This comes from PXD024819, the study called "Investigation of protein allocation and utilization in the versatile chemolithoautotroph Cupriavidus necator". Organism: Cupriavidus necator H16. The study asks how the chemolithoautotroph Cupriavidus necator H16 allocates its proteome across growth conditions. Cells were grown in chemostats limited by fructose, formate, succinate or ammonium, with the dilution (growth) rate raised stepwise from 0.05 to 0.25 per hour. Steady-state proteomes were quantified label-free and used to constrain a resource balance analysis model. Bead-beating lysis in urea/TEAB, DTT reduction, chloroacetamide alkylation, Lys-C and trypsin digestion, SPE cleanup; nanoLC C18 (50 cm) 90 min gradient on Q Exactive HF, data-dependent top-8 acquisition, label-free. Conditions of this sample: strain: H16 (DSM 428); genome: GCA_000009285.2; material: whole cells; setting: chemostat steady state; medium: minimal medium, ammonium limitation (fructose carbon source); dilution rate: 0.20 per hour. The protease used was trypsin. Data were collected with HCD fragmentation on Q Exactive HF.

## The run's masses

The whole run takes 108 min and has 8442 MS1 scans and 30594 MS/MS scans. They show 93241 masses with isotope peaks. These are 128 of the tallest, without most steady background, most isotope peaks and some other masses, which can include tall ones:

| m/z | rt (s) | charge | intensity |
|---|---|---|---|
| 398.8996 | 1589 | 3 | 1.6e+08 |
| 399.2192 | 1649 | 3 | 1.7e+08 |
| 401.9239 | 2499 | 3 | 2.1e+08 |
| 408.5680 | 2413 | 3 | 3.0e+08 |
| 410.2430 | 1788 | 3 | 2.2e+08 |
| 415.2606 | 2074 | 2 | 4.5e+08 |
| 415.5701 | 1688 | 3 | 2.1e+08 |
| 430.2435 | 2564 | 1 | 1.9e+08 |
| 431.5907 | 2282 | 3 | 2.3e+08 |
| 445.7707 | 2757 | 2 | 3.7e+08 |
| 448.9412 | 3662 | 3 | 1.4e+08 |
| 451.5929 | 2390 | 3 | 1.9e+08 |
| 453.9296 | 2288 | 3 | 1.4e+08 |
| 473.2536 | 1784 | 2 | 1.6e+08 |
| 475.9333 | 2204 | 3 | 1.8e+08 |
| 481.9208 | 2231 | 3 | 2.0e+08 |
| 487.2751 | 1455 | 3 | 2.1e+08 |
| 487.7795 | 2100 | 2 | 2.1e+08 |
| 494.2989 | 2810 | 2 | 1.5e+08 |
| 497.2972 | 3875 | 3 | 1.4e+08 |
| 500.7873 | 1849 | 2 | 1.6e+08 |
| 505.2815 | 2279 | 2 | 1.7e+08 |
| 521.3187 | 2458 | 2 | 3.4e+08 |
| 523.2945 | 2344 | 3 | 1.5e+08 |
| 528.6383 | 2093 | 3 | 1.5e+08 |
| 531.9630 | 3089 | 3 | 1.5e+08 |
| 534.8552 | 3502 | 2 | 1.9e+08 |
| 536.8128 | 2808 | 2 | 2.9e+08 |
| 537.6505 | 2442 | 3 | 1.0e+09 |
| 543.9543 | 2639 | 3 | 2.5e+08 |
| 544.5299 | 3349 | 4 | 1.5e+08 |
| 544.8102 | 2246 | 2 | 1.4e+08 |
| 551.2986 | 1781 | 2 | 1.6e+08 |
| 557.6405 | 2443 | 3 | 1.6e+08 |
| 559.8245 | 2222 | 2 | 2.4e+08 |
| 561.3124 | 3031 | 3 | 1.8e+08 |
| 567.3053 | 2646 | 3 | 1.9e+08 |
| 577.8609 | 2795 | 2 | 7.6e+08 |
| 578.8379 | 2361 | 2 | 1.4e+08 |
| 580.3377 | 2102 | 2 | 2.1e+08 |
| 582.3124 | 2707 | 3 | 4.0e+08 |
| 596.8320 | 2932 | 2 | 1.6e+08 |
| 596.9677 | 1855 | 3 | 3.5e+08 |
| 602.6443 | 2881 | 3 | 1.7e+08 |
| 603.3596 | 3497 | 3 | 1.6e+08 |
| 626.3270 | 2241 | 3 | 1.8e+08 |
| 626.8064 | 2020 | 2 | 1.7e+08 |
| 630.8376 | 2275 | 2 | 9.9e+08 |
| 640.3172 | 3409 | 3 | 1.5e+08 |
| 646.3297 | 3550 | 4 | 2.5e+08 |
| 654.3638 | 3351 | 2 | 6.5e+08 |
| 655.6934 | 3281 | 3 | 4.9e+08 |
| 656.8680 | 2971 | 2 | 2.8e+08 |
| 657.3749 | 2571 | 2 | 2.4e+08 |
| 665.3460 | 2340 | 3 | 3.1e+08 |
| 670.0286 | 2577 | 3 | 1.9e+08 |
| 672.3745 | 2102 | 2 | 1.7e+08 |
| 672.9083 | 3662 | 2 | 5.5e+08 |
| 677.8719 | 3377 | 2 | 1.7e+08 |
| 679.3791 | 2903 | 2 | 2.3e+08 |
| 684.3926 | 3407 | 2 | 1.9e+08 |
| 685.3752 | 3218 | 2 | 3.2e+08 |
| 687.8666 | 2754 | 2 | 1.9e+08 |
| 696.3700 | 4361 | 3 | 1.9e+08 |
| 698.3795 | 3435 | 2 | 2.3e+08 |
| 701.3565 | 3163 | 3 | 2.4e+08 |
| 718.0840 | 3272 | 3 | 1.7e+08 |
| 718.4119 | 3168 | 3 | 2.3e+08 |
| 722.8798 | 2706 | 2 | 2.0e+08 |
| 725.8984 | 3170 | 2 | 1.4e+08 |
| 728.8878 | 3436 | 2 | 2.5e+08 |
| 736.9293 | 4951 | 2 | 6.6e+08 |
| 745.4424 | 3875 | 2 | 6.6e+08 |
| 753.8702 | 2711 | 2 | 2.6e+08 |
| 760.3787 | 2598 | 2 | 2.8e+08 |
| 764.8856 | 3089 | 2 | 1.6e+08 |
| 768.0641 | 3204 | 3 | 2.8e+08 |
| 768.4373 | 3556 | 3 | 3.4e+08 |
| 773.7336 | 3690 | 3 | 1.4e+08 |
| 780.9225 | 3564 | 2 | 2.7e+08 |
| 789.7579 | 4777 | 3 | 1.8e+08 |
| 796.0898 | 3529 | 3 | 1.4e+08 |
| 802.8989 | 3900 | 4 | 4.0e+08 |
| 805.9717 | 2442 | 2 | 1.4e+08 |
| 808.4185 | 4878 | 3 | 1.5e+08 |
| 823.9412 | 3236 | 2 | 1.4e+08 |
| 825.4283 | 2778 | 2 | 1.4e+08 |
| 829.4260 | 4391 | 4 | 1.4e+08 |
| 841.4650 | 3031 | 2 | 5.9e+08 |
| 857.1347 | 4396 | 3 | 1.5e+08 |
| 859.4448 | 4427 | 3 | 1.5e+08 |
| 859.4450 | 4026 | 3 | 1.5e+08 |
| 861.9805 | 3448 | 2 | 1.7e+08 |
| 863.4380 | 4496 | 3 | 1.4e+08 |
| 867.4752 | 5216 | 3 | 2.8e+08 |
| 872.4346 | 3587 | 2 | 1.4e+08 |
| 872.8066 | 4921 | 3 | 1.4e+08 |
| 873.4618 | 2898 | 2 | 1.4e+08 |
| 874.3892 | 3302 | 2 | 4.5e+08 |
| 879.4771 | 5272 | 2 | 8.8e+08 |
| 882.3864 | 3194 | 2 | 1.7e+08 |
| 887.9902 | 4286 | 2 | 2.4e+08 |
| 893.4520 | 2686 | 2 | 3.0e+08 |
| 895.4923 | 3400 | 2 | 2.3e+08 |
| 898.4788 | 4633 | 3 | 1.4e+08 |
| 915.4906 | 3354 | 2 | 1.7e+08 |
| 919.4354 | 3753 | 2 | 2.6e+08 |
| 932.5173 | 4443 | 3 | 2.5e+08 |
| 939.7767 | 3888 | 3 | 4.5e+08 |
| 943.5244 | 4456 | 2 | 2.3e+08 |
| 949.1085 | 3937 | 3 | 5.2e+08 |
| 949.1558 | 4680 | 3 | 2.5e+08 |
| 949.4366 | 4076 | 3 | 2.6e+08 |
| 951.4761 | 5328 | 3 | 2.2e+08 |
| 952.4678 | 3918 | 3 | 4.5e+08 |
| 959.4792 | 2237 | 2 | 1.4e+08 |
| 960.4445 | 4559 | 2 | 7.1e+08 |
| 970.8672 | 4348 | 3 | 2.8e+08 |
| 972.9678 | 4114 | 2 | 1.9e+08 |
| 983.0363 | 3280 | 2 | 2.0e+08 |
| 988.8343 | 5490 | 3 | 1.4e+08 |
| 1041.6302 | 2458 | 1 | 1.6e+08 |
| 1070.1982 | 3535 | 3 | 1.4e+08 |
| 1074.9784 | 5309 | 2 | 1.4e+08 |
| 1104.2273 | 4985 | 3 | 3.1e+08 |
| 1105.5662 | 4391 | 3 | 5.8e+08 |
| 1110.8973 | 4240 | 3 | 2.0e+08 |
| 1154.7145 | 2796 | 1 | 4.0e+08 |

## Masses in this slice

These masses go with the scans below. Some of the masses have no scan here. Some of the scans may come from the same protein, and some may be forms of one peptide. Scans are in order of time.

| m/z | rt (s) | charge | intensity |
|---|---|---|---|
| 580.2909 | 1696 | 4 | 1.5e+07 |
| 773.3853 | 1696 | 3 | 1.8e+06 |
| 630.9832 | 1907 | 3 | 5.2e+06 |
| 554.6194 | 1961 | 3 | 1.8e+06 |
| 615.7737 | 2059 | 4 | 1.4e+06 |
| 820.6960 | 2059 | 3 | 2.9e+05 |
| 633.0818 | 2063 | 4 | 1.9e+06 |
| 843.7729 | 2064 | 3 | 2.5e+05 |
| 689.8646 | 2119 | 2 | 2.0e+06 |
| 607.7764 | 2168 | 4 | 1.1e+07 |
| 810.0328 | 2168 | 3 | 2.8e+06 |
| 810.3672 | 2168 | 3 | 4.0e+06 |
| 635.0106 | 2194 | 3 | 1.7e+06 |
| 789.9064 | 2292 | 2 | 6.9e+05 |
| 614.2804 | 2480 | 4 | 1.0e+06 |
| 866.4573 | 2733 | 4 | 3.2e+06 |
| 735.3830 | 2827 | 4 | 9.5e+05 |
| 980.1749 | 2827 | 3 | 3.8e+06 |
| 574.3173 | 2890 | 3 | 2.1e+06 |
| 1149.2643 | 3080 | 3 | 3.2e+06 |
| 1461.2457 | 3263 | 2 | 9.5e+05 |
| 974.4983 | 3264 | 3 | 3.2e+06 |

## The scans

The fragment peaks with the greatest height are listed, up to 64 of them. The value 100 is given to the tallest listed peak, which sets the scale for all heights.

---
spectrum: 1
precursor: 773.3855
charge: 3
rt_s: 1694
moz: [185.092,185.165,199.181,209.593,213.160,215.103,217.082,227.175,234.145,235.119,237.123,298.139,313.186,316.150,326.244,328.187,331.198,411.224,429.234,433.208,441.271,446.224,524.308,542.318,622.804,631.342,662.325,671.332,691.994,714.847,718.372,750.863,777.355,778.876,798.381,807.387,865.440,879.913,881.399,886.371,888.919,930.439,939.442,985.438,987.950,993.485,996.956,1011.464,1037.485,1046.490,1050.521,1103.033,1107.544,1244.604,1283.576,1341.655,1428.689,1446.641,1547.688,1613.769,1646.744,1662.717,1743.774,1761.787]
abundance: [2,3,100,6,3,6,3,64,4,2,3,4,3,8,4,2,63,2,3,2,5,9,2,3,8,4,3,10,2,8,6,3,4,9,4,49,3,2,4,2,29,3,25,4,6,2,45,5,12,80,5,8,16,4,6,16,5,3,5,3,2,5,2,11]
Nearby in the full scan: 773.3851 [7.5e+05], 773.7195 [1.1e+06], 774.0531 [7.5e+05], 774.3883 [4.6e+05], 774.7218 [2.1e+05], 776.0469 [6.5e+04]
Identified fragments:
234.145  y2
331.198  y3
446.224  y4
631.342  y6
718.372  y7
865.440  y8
1050.521  y11
1107.544  y12
1244.604  y13
622.804  y13++
1341.655  y14
671.332  y14++
1428.689  y15
714.847  y15++
778.876  y17++
1613.769  y18
807.387  y18++
888.919  y19++
939.442  y20++
996.956  y21++
1046.490  y22++
1103.033  y23++
227.175  b2
326.244  b3
441.271  b4
542.318  b5
313.186  y3-H2O
215.103  y4-NH3++
662.325  y14-H2O++
798.381  y18-H2O++
879.913  y19-H2O++
930.439  y20-H2O++
987.950  y21-H2O++
1037.485  y22-H2O++
524.308  b5-H2O
199.181  a2
185.092  int. SP
185.165  int. IV-CO
213.160  int. IV
217.082  int. DT
235.119  int. PH
298.139  int. VDT-H2O
316.150  int. VDT
328.187  int. IVD
429.234  int. IVDT
Call: IIVDTYGGASPHGGGAFSGKDPSK
Estimated confidence: 99%
Protein: S-adenosylmethionine synthase (metK, Q0KF39)

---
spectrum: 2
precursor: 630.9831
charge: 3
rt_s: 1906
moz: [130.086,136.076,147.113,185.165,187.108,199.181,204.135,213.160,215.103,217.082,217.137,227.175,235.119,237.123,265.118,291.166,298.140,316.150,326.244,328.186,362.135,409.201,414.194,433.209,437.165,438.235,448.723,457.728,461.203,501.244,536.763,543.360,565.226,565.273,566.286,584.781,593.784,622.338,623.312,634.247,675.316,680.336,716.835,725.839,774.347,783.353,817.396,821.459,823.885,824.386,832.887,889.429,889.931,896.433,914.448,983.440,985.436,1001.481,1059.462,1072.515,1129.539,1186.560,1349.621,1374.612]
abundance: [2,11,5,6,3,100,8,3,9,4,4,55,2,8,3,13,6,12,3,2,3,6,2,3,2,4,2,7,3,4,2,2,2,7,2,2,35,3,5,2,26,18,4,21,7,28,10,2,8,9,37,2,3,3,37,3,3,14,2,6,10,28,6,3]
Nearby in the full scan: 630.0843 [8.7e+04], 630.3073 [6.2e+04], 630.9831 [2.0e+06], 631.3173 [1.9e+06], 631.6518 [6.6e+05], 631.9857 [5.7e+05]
Relative to scan 1, this peptide measures about 427.21 Da lighter. Recurring here: that scan's b2 and b3. Shifted by that mass: scan 1's y6 to 204.135 (y2 here), y7 to 291.166 (y3 here), y8 to 438.235 (y4 here), y11 to 623.312 (y7 here), y12 to 680.336 (y8 here).
Identified fragments:
147.113  y1
204.135  y2
291.166  y3
438.235  y4
623.312  y7
680.336  y8
817.396  y9
409.201  y9++
914.448  y10
457.728  y10++
1001.481  y11
501.244  y11++
1072.515  y12
536.763  y12++
1129.539  y13
565.273  y13++
1186.560  y14
593.784  y14++
1349.621  y15
675.316  y15++
725.839  y16++
783.353  y17++
832.887  y18++
889.429  y19++
227.175  b2
326.244  b3
130.086  y1-NH3
187.108  y2-NH3
896.433  y10-H2O
448.723  y10-H2O++
584.781  y14-H2O++
716.835  y16-H2O++
774.347  y17-H2O++
823.885  y18-H2O++
199.181  a2
185.165  int. IV-CO
213.160  int. IV
215.103  int. VD
217.082  int. DT
235.119  int. PH
237.123  int. TY-CO
265.118  int. TY
298.140  int. VDT-H2O
316.150  int. VDT
328.186  int. IVD
437.165  int. DTYG
136.076  immonium Y
824.386  y18-H2O++ isotope
889.931  y19++ isotope
Call: IIVDTYGGASPHGGGAFSGK
Estimated confidence: 99%
Protein: S-adenosylmethionine synthase (metK, Q0KF39)

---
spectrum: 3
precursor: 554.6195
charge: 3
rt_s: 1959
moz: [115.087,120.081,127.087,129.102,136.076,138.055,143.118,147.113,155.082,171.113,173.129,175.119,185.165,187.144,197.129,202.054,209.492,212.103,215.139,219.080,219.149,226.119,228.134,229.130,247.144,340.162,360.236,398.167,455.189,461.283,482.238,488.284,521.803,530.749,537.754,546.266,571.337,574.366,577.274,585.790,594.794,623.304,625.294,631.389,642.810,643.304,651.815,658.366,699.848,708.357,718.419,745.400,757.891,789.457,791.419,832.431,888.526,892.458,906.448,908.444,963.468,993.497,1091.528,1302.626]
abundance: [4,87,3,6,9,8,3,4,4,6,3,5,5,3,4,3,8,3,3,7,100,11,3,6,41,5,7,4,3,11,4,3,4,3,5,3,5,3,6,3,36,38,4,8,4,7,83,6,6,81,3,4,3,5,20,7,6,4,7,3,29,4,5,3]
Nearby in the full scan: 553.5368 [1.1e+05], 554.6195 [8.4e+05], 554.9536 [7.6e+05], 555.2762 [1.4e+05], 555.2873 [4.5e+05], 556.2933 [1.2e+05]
Identified fragments:
147.113  y1
360.236  y3
461.283  y4
574.366  y5
631.389  y6
791.419  y7
906.448  y8
963.468  y9
482.238  y9++
1091.528  y10
546.266  y10++
594.794  y11++
623.304  y12++
651.815  y13++
708.357  y14++
757.891  y15++
247.144  b2
1302.626  b13
129.102  y1-H2O
537.754  y10-NH3++
585.790  y11-H2O++
642.810  y13-H2O++
643.304  y13-NH3++
699.848  y14-NH3++
219.149  a2
127.087  int. GP-CO
143.118  int. IG-CO
155.082  int. GP
171.113  int. IG
187.144  int. LT-CO
197.129  int. LT-H2O
212.103  int. GGP
215.139  int. LT
226.119  int. PQ
228.134  int. IGG
340.162  int. GGPQ
398.167  int. PQGD
120.081  immonium F
Call: FVIGGPQGDC(cam)GLTGRK
Estimated confidence: 99%
Protein: S-adenosylmethionine synthase (metK, Q0KF39)

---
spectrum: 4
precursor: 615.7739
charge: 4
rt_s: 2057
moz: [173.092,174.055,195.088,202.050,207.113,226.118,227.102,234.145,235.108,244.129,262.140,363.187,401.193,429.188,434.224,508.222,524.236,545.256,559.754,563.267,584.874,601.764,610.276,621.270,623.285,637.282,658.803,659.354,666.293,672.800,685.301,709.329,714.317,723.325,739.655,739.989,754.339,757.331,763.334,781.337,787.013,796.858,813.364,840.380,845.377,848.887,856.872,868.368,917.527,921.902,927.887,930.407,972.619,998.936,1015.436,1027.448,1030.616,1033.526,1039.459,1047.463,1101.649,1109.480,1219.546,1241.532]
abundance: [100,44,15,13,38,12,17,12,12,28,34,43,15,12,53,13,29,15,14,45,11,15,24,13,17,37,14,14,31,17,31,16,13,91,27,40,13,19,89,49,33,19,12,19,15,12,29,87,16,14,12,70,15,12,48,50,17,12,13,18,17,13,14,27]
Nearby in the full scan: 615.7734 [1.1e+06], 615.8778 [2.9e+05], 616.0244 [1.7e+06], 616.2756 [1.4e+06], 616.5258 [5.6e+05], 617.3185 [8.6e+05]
Identified fragments:
262.140  y2
363.187  y3
434.224  y4
563.267  y5
781.337  y6
868.368  y7
1015.436  y8
508.222  y8++
1241.532  y10
621.270  y10++
856.872  y14++
930.407  y15++
998.936  y16++
666.293  y16+++
1027.448  y17++
685.301  y17+++
739.655  y18+++
763.334  y19+++
787.013  y20+++
173.092  b2
244.129  b3
1219.546  b11
610.276  b11++
658.803  b12++
723.325  b13++
796.858  b14++
840.380  b15++
545.256  y5-H2O
921.902  y15-NH3++
226.118  b3-H2O
601.764  b11-NH3++
714.317  b13-H2O++
195.088  int. GH
207.113  int. AY-CO
227.102  int. EP
235.108  int. AY
429.188  int. AYGH
739.989  y18+++ isotope
Call: TAAYGHFGREEPEFSW(diox)EATDK
Estimated confidence: 90%
Protein: S-adenosylmethionine synthase (metK, Q0KF39)

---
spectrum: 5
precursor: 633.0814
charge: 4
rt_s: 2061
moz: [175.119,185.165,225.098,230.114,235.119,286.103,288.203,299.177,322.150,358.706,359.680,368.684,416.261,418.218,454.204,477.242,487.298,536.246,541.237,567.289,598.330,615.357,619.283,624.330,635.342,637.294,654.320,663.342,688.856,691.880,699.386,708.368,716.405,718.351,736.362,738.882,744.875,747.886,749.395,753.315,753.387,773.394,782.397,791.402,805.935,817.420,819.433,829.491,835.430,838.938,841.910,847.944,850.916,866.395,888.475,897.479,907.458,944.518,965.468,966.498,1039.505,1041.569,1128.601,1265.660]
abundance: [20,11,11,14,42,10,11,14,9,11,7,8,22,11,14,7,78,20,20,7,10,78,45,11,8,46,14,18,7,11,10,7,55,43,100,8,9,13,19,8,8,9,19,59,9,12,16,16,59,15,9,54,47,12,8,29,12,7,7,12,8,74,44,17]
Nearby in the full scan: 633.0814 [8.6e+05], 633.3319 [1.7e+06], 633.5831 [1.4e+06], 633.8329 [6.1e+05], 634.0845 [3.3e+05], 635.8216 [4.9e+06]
Identified fragments:
175.119  y1
288.203  y2
416.261  y3
487.298  y4
615.357  y5
716.405  y6
358.706  y6++
829.491  y7
944.518  y8
1041.569  y9
1128.601  y10
1265.660  y11
747.886  y13++
791.402  y14++
847.944  y15++
897.479  y16++
235.119  b2
322.150  b3
536.246  b5
637.294  b6
736.362  b7
368.684  b7++
835.430  b8
418.218  b8++
744.875  b14++
850.916  b16++
907.458  b17++
598.330  y5-NH3
624.330  y11-H2O++
738.882  y13-H2O++
782.397  y14-H2O++
838.938  y15-H2O++
888.475  y16-H2O++
619.283  b6-H2O
718.351  b7-H2O
359.680  b7-H2O++
817.420  b8-H2O
841.910  b16-H2O++
708.368  a7
225.098  int. HS
230.114  int. TQ
454.204  int. STQH
Call: PHSVDTVVLSTQHSPDITQAQIR
Estimated confidence: 99%
Protein: S-adenosylmethionine synthase (metK, Q0KF39)

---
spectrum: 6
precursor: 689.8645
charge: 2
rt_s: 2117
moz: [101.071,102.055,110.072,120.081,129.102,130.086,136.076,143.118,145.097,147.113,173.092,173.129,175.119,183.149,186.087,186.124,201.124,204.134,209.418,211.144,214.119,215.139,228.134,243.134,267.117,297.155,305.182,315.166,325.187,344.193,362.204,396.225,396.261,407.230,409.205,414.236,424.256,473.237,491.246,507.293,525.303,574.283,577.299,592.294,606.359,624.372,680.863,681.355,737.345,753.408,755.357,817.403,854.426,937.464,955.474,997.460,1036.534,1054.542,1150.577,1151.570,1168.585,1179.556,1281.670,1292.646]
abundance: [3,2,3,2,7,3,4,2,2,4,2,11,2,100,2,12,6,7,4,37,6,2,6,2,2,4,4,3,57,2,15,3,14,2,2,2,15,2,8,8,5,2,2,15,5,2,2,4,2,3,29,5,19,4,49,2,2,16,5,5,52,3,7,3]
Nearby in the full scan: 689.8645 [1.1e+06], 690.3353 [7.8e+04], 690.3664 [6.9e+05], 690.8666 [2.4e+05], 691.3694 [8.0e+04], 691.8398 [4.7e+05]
Identified fragments:
147.113  y1
204.134  y2
305.182  y3
362.204  y4
491.246  y5
592.294  y6
755.357  y7
854.426  y8
955.474  y9
1054.542  y10
1168.585  y11
1281.670  y12
211.144  b2
325.187  b3
424.256  b4
525.303  b5
624.372  b6
129.102  y1-H2O
130.086  y1-NH3
186.124  y2-H2O
344.193  y4-H2O
473.237  y5-H2O
574.283  y6-H2O
737.345  y7-H2O
937.464  y9-H2O
1036.534  y10-H2O
1150.577  y11-H2O
407.230  b4-NH3
507.293  b5-H2O
606.359  b6-H2O
183.149  a2
396.261  a4
680.863  p-H2O++
681.355  p-NH3++
173.129  int. VT-CO
201.124  int. VT
214.119  int. NV
228.134  int. IN
297.155  int. NVT-H2O
315.166  int. NVT
414.236  int. NVTV
102.055  immonium E
136.076  immonium Y
Call: PINVTVYTEGTGK
Estimated confidence: 99%
Protein: S-adenosylmethionine synthase (metK, Q0KF39)

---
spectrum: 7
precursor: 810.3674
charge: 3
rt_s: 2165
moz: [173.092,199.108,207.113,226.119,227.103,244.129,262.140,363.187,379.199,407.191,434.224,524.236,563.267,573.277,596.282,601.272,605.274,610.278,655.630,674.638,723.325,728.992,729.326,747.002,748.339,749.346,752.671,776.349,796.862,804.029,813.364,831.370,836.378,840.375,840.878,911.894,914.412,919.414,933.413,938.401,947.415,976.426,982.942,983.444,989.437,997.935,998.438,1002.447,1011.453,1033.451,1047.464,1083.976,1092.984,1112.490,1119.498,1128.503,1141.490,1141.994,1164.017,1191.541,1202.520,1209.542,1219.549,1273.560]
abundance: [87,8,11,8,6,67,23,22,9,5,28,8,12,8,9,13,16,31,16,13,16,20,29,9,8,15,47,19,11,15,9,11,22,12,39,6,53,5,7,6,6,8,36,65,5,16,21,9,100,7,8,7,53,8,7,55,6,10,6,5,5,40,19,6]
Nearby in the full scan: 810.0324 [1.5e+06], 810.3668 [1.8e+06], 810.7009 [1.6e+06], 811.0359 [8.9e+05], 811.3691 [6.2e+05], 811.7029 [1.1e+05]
Identified fragments:
262.140  y2
363.187  y3
434.224  y4
563.267  y5
749.346  y6
836.378  y7
983.444  y8
1112.490  y9
1209.542  y10
605.274  y10++
840.878  y14++
914.412  y15++
982.942  y16++
1011.453  y17++
1092.984  y18++
728.992  y18+++
1128.503  y19++
752.671  y19+++
1164.017  y20++
776.349  y20+++
173.092  b2
244.129  b3
407.191  b4
601.272  b6
748.339  b7
1219.549  b11
610.278  b11++
723.325  b13++
796.862  b14++
840.375  b15++
933.413  b16++
997.935  b17++
1033.451  b18++
1083.976  b19++
1141.490  b20++
1191.541  y10-H2O
1002.447  y17-H2O++
1119.498  y19-H2O++
226.119  b3-H2O
1202.520  b11-NH3
831.370  b15-H2O++
379.199  a4
573.277  a6
804.029  p-H2O+++
199.108  int. EP-CO
227.103  int. EP
729.326  y18+++ isotope
998.438  b17++ isotope
1141.994  b20++ isotope
Call: TAAYGHFGREEPEFSWEATDK at M+1
Estimated confidence: 99%
Protein: S-adenosylmethionine synthase (metK, Q0KF39)

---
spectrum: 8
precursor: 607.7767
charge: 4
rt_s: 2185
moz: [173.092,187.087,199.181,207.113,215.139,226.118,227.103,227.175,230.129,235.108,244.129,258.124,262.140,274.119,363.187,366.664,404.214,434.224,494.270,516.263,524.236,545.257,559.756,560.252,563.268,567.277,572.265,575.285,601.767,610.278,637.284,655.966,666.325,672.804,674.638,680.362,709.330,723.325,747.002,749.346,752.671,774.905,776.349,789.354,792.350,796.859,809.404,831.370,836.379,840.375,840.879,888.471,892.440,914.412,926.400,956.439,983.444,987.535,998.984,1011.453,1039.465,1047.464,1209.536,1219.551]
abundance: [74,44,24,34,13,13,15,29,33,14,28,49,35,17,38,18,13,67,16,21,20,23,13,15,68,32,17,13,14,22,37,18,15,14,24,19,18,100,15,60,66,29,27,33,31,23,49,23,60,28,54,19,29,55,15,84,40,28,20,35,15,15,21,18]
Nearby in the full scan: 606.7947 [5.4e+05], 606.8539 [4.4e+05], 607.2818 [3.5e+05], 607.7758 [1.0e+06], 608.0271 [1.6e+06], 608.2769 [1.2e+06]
Against scan 4, this peptide measures about 31.99 Da lighter. Recurring here: scan 4's b11++, b13++, b14++, b15++, y2, y3, y4 and y5. Shifted by that mass, divided by the ion's charge: scan 4's y6 to 749.346, y7 to 836.379, y8 to 983.444, y10 to 1209.536, y14++ to 840.879.
Identified fragments:
262.140  y2
363.187  y3
434.224  y4
563.268  y5
749.346  y6
836.379  y7
983.444  y8
1209.536  y10
840.879  y14++
914.412  y15++
1011.453  y17++
674.638  y17+++
752.671  y19+++
776.349  y20+++
173.092  b2
244.129  b3
1219.551  b11
610.278  b11++
723.325  b13++
796.859  b14++
840.375  b15++
545.257  y5-H2O
366.664  y6-NH3++
226.118  b3-H2O
601.767  b11-NH3++
831.370  b15-H2O++
207.113  int. AY-CO
227.103  int. EP
235.108  int. AY
274.119  int. SW
Call: TAAYGHFGREEPEFSWEATDK
Estimated confidence: 99%
Protein: S-adenosylmethionine synthase (metK, Q0KF39)

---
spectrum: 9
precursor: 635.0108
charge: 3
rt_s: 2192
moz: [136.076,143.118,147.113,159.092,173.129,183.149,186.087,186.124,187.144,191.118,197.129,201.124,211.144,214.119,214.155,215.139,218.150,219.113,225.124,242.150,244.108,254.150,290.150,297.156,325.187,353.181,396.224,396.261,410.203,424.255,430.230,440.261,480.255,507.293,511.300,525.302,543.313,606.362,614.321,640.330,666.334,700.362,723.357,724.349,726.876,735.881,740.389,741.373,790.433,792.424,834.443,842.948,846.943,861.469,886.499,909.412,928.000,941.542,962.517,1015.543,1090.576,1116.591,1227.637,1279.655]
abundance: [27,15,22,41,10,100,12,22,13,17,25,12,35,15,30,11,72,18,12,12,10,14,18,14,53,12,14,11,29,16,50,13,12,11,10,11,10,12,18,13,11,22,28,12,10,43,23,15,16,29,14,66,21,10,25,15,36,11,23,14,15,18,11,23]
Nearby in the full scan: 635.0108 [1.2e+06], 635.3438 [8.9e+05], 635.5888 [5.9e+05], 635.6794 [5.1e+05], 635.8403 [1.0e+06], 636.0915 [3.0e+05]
Against scan 6, this peptide measures about 524.30 Da heavier. Shared peaks include that scan's b2, b3, b4, b5 and y1. Shifted by that mass: scan 6's y4 to 886.499 (y9 here), y5 to 1015.543 (y10 here), y6 to 1116.591 (y11 here), y7 to 1279.655 (y12 here).
Identified fragments:
147.113  y1
218.150  y2
430.230  y4
543.313  y5
886.499  y9
1015.543  y10
1116.591  y11
1279.655  y12
640.330  y12++
740.389  y14++
846.943  y16++
211.144  b2
325.187  b3
424.255  b4
525.302  b5
201.124  y2-NH3
507.293  b5-H2O
606.362  b6-H2O
834.443  b16-H2O++
183.149  a2
396.261  a4
186.124  int. GK
214.119  int. NV
136.076  immonium Y
Call: PINVTVYTEGTGKIPDAK
Estimated confidence: 99%
Protein: S-adenosylmethionine synthase (metK, Q0KF39)

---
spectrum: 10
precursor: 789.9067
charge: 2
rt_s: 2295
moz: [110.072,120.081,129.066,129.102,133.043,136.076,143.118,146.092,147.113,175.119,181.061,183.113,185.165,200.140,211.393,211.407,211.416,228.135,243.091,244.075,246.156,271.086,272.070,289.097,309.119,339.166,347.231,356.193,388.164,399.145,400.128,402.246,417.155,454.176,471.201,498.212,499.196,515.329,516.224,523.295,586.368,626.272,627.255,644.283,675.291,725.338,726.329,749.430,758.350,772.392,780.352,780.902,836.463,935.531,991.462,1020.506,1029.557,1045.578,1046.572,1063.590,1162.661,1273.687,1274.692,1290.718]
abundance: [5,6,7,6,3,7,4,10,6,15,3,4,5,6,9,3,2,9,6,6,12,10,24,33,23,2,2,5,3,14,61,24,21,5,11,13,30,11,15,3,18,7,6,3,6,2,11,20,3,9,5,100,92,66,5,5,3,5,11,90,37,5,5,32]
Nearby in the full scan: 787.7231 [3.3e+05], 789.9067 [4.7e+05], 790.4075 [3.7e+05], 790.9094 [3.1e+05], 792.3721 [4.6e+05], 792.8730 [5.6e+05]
Identified fragments:
175.119  y1
246.156  y2
402.246  y4
515.329  y5
586.368  y6
749.430  y7
836.463  y8
935.531  y9
1063.590  y10
1162.661  y11
1290.718  y12
289.097  b2
417.155  b3
516.224  b4
644.283  b5
1045.578  y10-H2O
1046.572  y10-NH3
523.295  y10-H2O++
1273.687  y12-NH3
271.086  b2-H2O
272.070  b2-NH3
399.145  b3-H2O
400.128  b3-NH3
498.212  b4-H2O
499.196  b4-NH3
626.272  b5-H2O
627.255  b5-NH3
725.338  b6-H2O
726.329  b6-NH3
780.902  p-H2O++
200.140  int. QV-CO
228.135  int. QV
356.193  int. QVQ
388.164  int. C(cam)QV
133.043  immonium C(cam)
136.076  immonium Y
1274.692  y12-NH3 isotope
Call: QC(cam)QVQVSYAIGVAR
Estimated confidence: 99%
Protein: S-adenosylmethionine synthase (metK, Q0KF39)

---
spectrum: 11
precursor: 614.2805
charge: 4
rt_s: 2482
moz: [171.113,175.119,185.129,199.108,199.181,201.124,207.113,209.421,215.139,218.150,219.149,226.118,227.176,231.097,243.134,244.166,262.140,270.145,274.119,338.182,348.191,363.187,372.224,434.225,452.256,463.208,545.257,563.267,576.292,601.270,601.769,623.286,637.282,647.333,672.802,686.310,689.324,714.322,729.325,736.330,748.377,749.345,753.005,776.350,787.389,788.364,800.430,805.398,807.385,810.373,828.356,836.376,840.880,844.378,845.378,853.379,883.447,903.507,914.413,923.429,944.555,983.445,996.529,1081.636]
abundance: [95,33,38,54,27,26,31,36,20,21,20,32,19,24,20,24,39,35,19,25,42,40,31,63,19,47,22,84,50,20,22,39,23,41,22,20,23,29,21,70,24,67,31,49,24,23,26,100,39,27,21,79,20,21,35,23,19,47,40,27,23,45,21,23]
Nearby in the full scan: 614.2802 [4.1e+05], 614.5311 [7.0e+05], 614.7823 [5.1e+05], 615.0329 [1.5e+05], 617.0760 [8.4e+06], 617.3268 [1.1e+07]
Against scan 8, the neutral mass is about 26.02 Da heavier. Recurring here: scan 8's y4, y5, y6, y7, y8, y14++, y15++ and y20+++. Moved by the same mass, divided by the ion's charge: that scan's b2 to 199.108, b3 to 270.145, b11++ to 623.286, b13++ to 736.330, b15++ to 853.379.
Identified fragments:
262.140  y2
363.187  y3
434.225  y4
563.267  y5
749.345  y6
836.376  y7
983.445  y8
840.880  y14++
914.413  y15++
776.350  y20+++
199.108  b2
270.145  b3
623.286  b11++
736.330  b13++
853.379  b15++
545.257  y5-H2O
844.378  b15-H2O++
171.113  a2
Call: (+26)-TAAYGHFGREEPEFSWEATDK
Estimated confidence: 75%
Other contenders: other (prob. 25%)
Protein: S-adenosylmethionine synthase (metK, Q0KF39), if the peptide is right

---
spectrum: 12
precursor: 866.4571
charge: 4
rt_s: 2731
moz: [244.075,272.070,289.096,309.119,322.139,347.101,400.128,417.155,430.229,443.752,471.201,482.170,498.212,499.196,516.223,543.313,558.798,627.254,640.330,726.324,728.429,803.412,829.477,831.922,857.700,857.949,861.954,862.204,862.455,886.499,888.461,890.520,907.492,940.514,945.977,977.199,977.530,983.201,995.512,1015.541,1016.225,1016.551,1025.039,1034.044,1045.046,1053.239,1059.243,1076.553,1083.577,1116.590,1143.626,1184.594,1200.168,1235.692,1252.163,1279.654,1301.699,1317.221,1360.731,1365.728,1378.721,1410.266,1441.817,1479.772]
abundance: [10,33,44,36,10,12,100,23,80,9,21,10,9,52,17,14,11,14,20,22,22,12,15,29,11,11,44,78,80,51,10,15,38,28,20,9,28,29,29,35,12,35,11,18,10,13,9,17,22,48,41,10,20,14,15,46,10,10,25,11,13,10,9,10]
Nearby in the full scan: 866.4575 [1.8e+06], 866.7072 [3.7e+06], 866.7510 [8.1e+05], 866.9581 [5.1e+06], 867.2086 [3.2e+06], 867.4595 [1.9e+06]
Compared with scan 9, the neutral mass is about 1559.79 Da heavier. The peaks in common include that scan's y4, y5, y9, y10, y11, y12 and y12++.
Identified fragments:
430.229  y4
543.313  y5
728.429  y7
829.477  y8
886.499  y9
443.752  y9++
1015.541  y10
1116.590  y11
558.798  y11++
1279.654  y12
640.330  y12++
1378.721  y13
1479.772  y14
1143.626  y22++
1200.168  y23++
1235.692  y24++
1317.221  y25++
1360.731  y26++
907.492  y26+++
1410.266  y27++
940.514  y27+++
983.201  y28+++
1016.225  y29+++
289.096  b2
417.155  b3
516.223  b4
272.070  b2-NH3
400.128  b3-NH3
498.212  b4-H2O
499.196  b4-NH3
627.254  b5-NH3
726.324  b6-NH3
1034.044  b19-H2O++
1083.577  b20-H2O++
861.954  p-H2O++++
862.204  p-NH3++++
322.139  int. SYA
862.455  p-NH3++++ isotope
1016.551  y29+++ isotope
Call: QC(cam)QVQVSYAIGVARPINVTVYTEGTGKIPDAK
Estimated confidence: 99%
Protein: S-adenosylmethionine synthase (metK, Q0KF39)

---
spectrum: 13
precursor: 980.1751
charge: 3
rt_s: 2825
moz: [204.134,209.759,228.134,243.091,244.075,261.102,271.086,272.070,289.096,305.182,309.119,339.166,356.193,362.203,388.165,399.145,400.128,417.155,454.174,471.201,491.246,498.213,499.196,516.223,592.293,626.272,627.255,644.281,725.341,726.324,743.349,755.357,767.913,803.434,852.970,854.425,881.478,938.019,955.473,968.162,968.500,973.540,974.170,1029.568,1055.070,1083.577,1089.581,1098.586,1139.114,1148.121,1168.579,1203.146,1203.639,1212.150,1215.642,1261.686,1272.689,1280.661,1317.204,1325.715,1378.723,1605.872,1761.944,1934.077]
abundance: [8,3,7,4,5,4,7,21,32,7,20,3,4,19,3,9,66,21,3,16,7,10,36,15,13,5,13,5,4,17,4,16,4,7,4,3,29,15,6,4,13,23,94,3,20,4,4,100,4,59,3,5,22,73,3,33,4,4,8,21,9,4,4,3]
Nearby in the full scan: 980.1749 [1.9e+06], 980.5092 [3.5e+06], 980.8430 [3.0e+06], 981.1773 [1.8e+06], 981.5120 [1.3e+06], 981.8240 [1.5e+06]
Compared with scan 12, this peptide measures about 524.30 Da lighter. The peaks in common include that scan's b2, b3 and b4. Shifted by that mass: scan 12's y7 to 204.134 (y2 here), y8 to 305.182 (y3 here), y9 to 362.203 (y4 here), y10 to 491.246 (y5 here), y11 to 592.293 (y6 here).
Identified fragments:
204.134  y2
305.182  y3
362.203  y4
491.246  y5
592.293  y6
755.357  y7
854.425  y8
955.473  y9
1168.579  y11
1378.723  y13
767.913  y14++
1605.872  y15
803.434  y15++
852.970  y16++
1761.944  y17
881.478  y17++
938.019  y18++
973.540  y19++
1055.070  y20++
1098.586  y21++
1148.121  y22++
1212.150  y23++
1261.686  y24++
1325.715  y25++
289.096  b2
417.155  b3
516.223  b4
644.281  b5
743.349  b6
1089.581  y21-H2O++
1139.114  y22-H2O++
1203.146  y23-H2O++
1203.639  y23-NH3++
1317.204  y25-NH3++
271.086  b2-H2O
272.070  b2-NH3
399.145  b3-H2O
400.128  b3-NH3
498.213  b4-H2O
499.196  b4-NH3
626.272  b5-H2O
627.255  b5-NH3
725.341  b6-H2O
726.324  b6-NH3
1083.577  b20-H2O++
1215.642  b22-H2O++
261.102  a2
974.170  p-H2O+++
228.134  int. QV
356.193  int. QVQ
388.165  int. C(cam)QV
Call: QC(cam)QVQVSYAIGVARPINVTVYTEGTGK
Estimated confidence: 99%
Protein: S-adenosylmethionine synthase (metK, Q0KF39)

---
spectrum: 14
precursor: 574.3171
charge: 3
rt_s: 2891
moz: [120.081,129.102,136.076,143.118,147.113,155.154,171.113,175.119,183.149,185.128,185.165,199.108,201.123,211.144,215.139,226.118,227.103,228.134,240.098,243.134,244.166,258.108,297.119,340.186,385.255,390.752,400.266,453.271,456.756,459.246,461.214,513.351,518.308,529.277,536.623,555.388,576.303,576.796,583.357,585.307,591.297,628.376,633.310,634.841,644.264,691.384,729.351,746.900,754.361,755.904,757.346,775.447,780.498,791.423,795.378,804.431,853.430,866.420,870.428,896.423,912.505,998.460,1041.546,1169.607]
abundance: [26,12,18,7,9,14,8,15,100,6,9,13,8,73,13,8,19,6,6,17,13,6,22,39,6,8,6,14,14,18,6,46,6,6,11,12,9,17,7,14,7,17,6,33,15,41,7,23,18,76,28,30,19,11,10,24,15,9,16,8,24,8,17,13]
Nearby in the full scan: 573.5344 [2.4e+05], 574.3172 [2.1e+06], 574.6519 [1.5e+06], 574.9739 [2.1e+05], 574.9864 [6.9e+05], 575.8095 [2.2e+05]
Identified fragments:
147.113  y1
244.166  y2
400.266  y3
513.351  y4
628.376  y5
775.447  y6
912.505  y7
456.756  y7++
1041.546  y8
1169.607  y9
585.307  y9++
634.841  y10++
691.384  y11++
755.904  y12++
791.423  y13++
211.144  b2
340.186  b3
453.271  b4
129.102  y1-H2O
576.303  y9-H2O++
576.796  y9-NH3++
746.900  y12-H2O++
183.149  a2
215.139  int. EL-CO
228.134  int. VQ
240.098  int. QE-H2O
243.134  int. EL
258.108  int. QE
120.081  immonium F
Call: (+26)-IAELVQEHFDLRPK
Estimated confidence: 80%
Other contenders: other (prob. 20%)
Protein: S-adenosylmethionine synthase (metK, Q0KF39), if the peptide is right

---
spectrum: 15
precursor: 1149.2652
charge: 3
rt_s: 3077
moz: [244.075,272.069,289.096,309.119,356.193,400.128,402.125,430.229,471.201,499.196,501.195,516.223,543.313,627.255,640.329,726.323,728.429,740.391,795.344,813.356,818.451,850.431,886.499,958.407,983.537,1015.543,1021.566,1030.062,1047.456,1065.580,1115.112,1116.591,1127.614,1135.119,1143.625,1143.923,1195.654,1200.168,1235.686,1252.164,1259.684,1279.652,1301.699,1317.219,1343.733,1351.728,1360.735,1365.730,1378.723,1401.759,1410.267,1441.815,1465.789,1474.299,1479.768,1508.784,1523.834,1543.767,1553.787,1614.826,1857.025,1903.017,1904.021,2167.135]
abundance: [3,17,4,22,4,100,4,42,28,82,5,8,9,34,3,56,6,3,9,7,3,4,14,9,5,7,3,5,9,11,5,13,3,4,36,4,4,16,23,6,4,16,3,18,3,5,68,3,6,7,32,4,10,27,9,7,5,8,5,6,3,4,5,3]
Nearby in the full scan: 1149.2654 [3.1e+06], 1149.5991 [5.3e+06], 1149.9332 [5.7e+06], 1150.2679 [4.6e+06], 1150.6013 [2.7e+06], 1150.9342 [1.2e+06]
Relative to scan 12, the neutral mass is about 17.03 Da lighter. Recurring here: scan 12's y13, y14, y22++, y23++, y24++, y25++, y26++ and y27++. Moved by the same mass: scan 12's b2 to 272.069, b3 to 400.128, b4 to 499.196.
Identified fragments:
430.229  y4
543.313  y5
728.429  y7
886.499  y9
1015.543  y10
1116.591  y11
1279.652  y12
640.329  y12++
1378.723  y13
1479.768  y14
740.391  y14++
1903.017  y18
1030.062  y19++
1065.580  y20++
1115.112  y21++
1143.625  y22++
1200.168  y23++
1235.686  y24++
1317.219  y25++
1360.735  y26++
1410.267  y27++
1474.299  y28++
1523.834  y29++
272.069  b2
400.128  b3
499.196  b4
627.255  b5
726.323  b6
813.356  b7
1047.456  b9
1543.767  b14
2167.135  b20
1508.784  b28++
1614.826  b30++
1135.119  y22-NH3++
1351.728  y26-H2O++
1401.759  y27-NH3++
1465.789  y28-NH3++
795.344  b7-H2O
958.407  b8-H2O
244.075  a2
471.201  a4
289.096  int. C(cam)Q
356.193  int. QVQ
516.223  int. C(cam)QVQ
1904.021  y18 isotope
Call: (pyro)-QC(cam)QVQVSYAIGVARPINVTVYTEGTGKIPDAK
Estimated confidence: 99%
Protein: S-adenosylmethionine synthase (metK, Q0KF39)

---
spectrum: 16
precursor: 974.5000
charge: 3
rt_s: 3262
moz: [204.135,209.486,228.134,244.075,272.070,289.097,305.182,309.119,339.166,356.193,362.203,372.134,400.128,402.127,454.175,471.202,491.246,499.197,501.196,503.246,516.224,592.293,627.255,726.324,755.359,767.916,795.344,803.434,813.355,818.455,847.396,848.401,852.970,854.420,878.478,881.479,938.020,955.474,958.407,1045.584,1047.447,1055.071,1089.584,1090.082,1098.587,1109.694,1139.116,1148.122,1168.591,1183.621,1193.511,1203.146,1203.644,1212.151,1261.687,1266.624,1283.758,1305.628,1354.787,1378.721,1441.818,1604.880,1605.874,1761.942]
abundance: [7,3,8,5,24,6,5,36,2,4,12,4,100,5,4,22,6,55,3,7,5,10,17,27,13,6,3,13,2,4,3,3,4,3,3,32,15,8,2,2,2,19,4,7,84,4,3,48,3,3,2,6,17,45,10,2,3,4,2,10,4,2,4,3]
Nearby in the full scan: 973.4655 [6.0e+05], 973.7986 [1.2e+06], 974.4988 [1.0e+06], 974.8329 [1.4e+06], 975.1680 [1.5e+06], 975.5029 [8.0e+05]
Relative to scan 13, this peptide measures about 17.03 Da lighter. Shared peaks include that scan's y17, y17++, y18++, y20++, y21++, y22++, y23++ and y24++. Moved by the same mass: scan 13's b2 to 272.070, b3 to 400.128, b4 to 499.197, b5 to 627.255, b6 to 726.324.
Identified fragments:
204.135  y2
305.182  y3
362.203  y4
491.246  y5
592.293  y6
755.359  y7
854.420  y8
955.474  y9
1168.591  y11
1378.721  y13
767.916  y14++
1605.874  y15
803.434  y15++
852.970  y16++
1761.942  y17
881.479  y17++
938.020  y18++
1055.071  y20++
1098.587  y21++
1148.122  y22++
1212.151  y23++
1261.687  y24++
272.070  b2
400.128  b3
499.197  b4
627.255  b5
726.324  b6
813.355  b7
1047.447  b9
1089.584  y21-H2O++
1090.082  y21-NH3++
1139.116  y22-H2O++
1203.146  y23-H2O++
1203.644  y23-NH3++
795.344  b7-H2O
958.407  b8-H2O
244.075  a2
372.134  a3
471.202  a4
228.134  int. QV
289.097  int. C(cam)Q
356.193  int. QVQ
516.224  int. C(cam)QVQ
Call: (pyro)-QC(cam)QVQVSYAIGVARPINVTVYTEGTGK
Estimated confidence: 99%
Protein: S-adenosylmethionine synthase (metK, Q0KF39)

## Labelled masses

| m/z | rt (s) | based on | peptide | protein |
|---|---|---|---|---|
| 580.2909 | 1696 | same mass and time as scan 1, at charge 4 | IIVDTYGGASPHGGGAFSGKDPSK | metK |
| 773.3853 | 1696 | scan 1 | IIVDTYGGASPHGGGAFSGKDPSK | metK |
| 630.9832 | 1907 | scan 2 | IIVDTYGGASPHGGGAFSGK | metK |
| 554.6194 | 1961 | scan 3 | FVIGGPQGDC(cam)GLTGRK | metK |
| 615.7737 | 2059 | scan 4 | TAAYGHFGREEPEFSW(diox)EATDK | metK |
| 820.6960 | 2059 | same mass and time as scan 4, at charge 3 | TAAYGHFGREEPEFSW(diox)EATDK | metK |
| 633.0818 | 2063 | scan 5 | PHSVDTVVLSTQHSPDITQAQIR | metK |
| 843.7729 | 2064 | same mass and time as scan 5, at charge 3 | PHSVDTVVLSTQHSPDITQAQIR | metK |
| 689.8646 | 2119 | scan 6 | PINVTVYTEGTGK | metK |
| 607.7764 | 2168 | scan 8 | TAAYGHFGREEPEFSWEATDK | metK |
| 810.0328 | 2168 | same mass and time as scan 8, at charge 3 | TAAYGHFGREEPEFSWEATDK | metK |
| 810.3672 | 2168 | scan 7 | TAAYGHFGREEPEFSWEATDK at M+1 | metK |
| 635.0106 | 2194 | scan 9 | PINVTVYTEGTGKIPDAK | metK |
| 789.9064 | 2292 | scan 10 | QC(cam)QVQVSYAIGVAR | metK |
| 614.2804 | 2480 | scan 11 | (+26)-TAAYGHFGREEPEFSWEATDK (uncertain) | metK, if the peptide is right |
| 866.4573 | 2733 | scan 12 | QC(cam)QVQVSYAIGVARPINVTVYTEGTGKIPDAK | metK |
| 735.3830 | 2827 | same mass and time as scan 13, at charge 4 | QC(cam)QVQVSYAIGVARPINVTVYTEGTGK | metK |
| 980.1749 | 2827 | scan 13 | QC(cam)QVQVSYAIGVARPINVTVYTEGTGK | metK |
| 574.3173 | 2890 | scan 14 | (+26)-IAELVQEHFDLRPK (uncertain) | metK, if the peptide is right |
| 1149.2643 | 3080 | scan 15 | (pyro)-QC(cam)QVQVSYAIGVARPINVTVYTEGTGKIPDAK | metK |
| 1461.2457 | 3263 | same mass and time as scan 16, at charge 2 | (pyro)-QC(cam)QVQVSYAIGVARPINVTVYTEGTGK | metK |
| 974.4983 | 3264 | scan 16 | (pyro)-QC(cam)QVQVSYAIGVARPINVTVYTEGTGK | metK |

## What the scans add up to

- Scans 1, 2, 3, 4, 5, 6, 7, 8, 9, 10, 12, 13, 15 and 16: 10 peptides of S-adenosylmethionine synthase (metK, Q0KF39). These scans cover residues 181-203, 233-272, 296-327 and 357-377 of its 387 residues. Scans 11 and 14 may belong here too.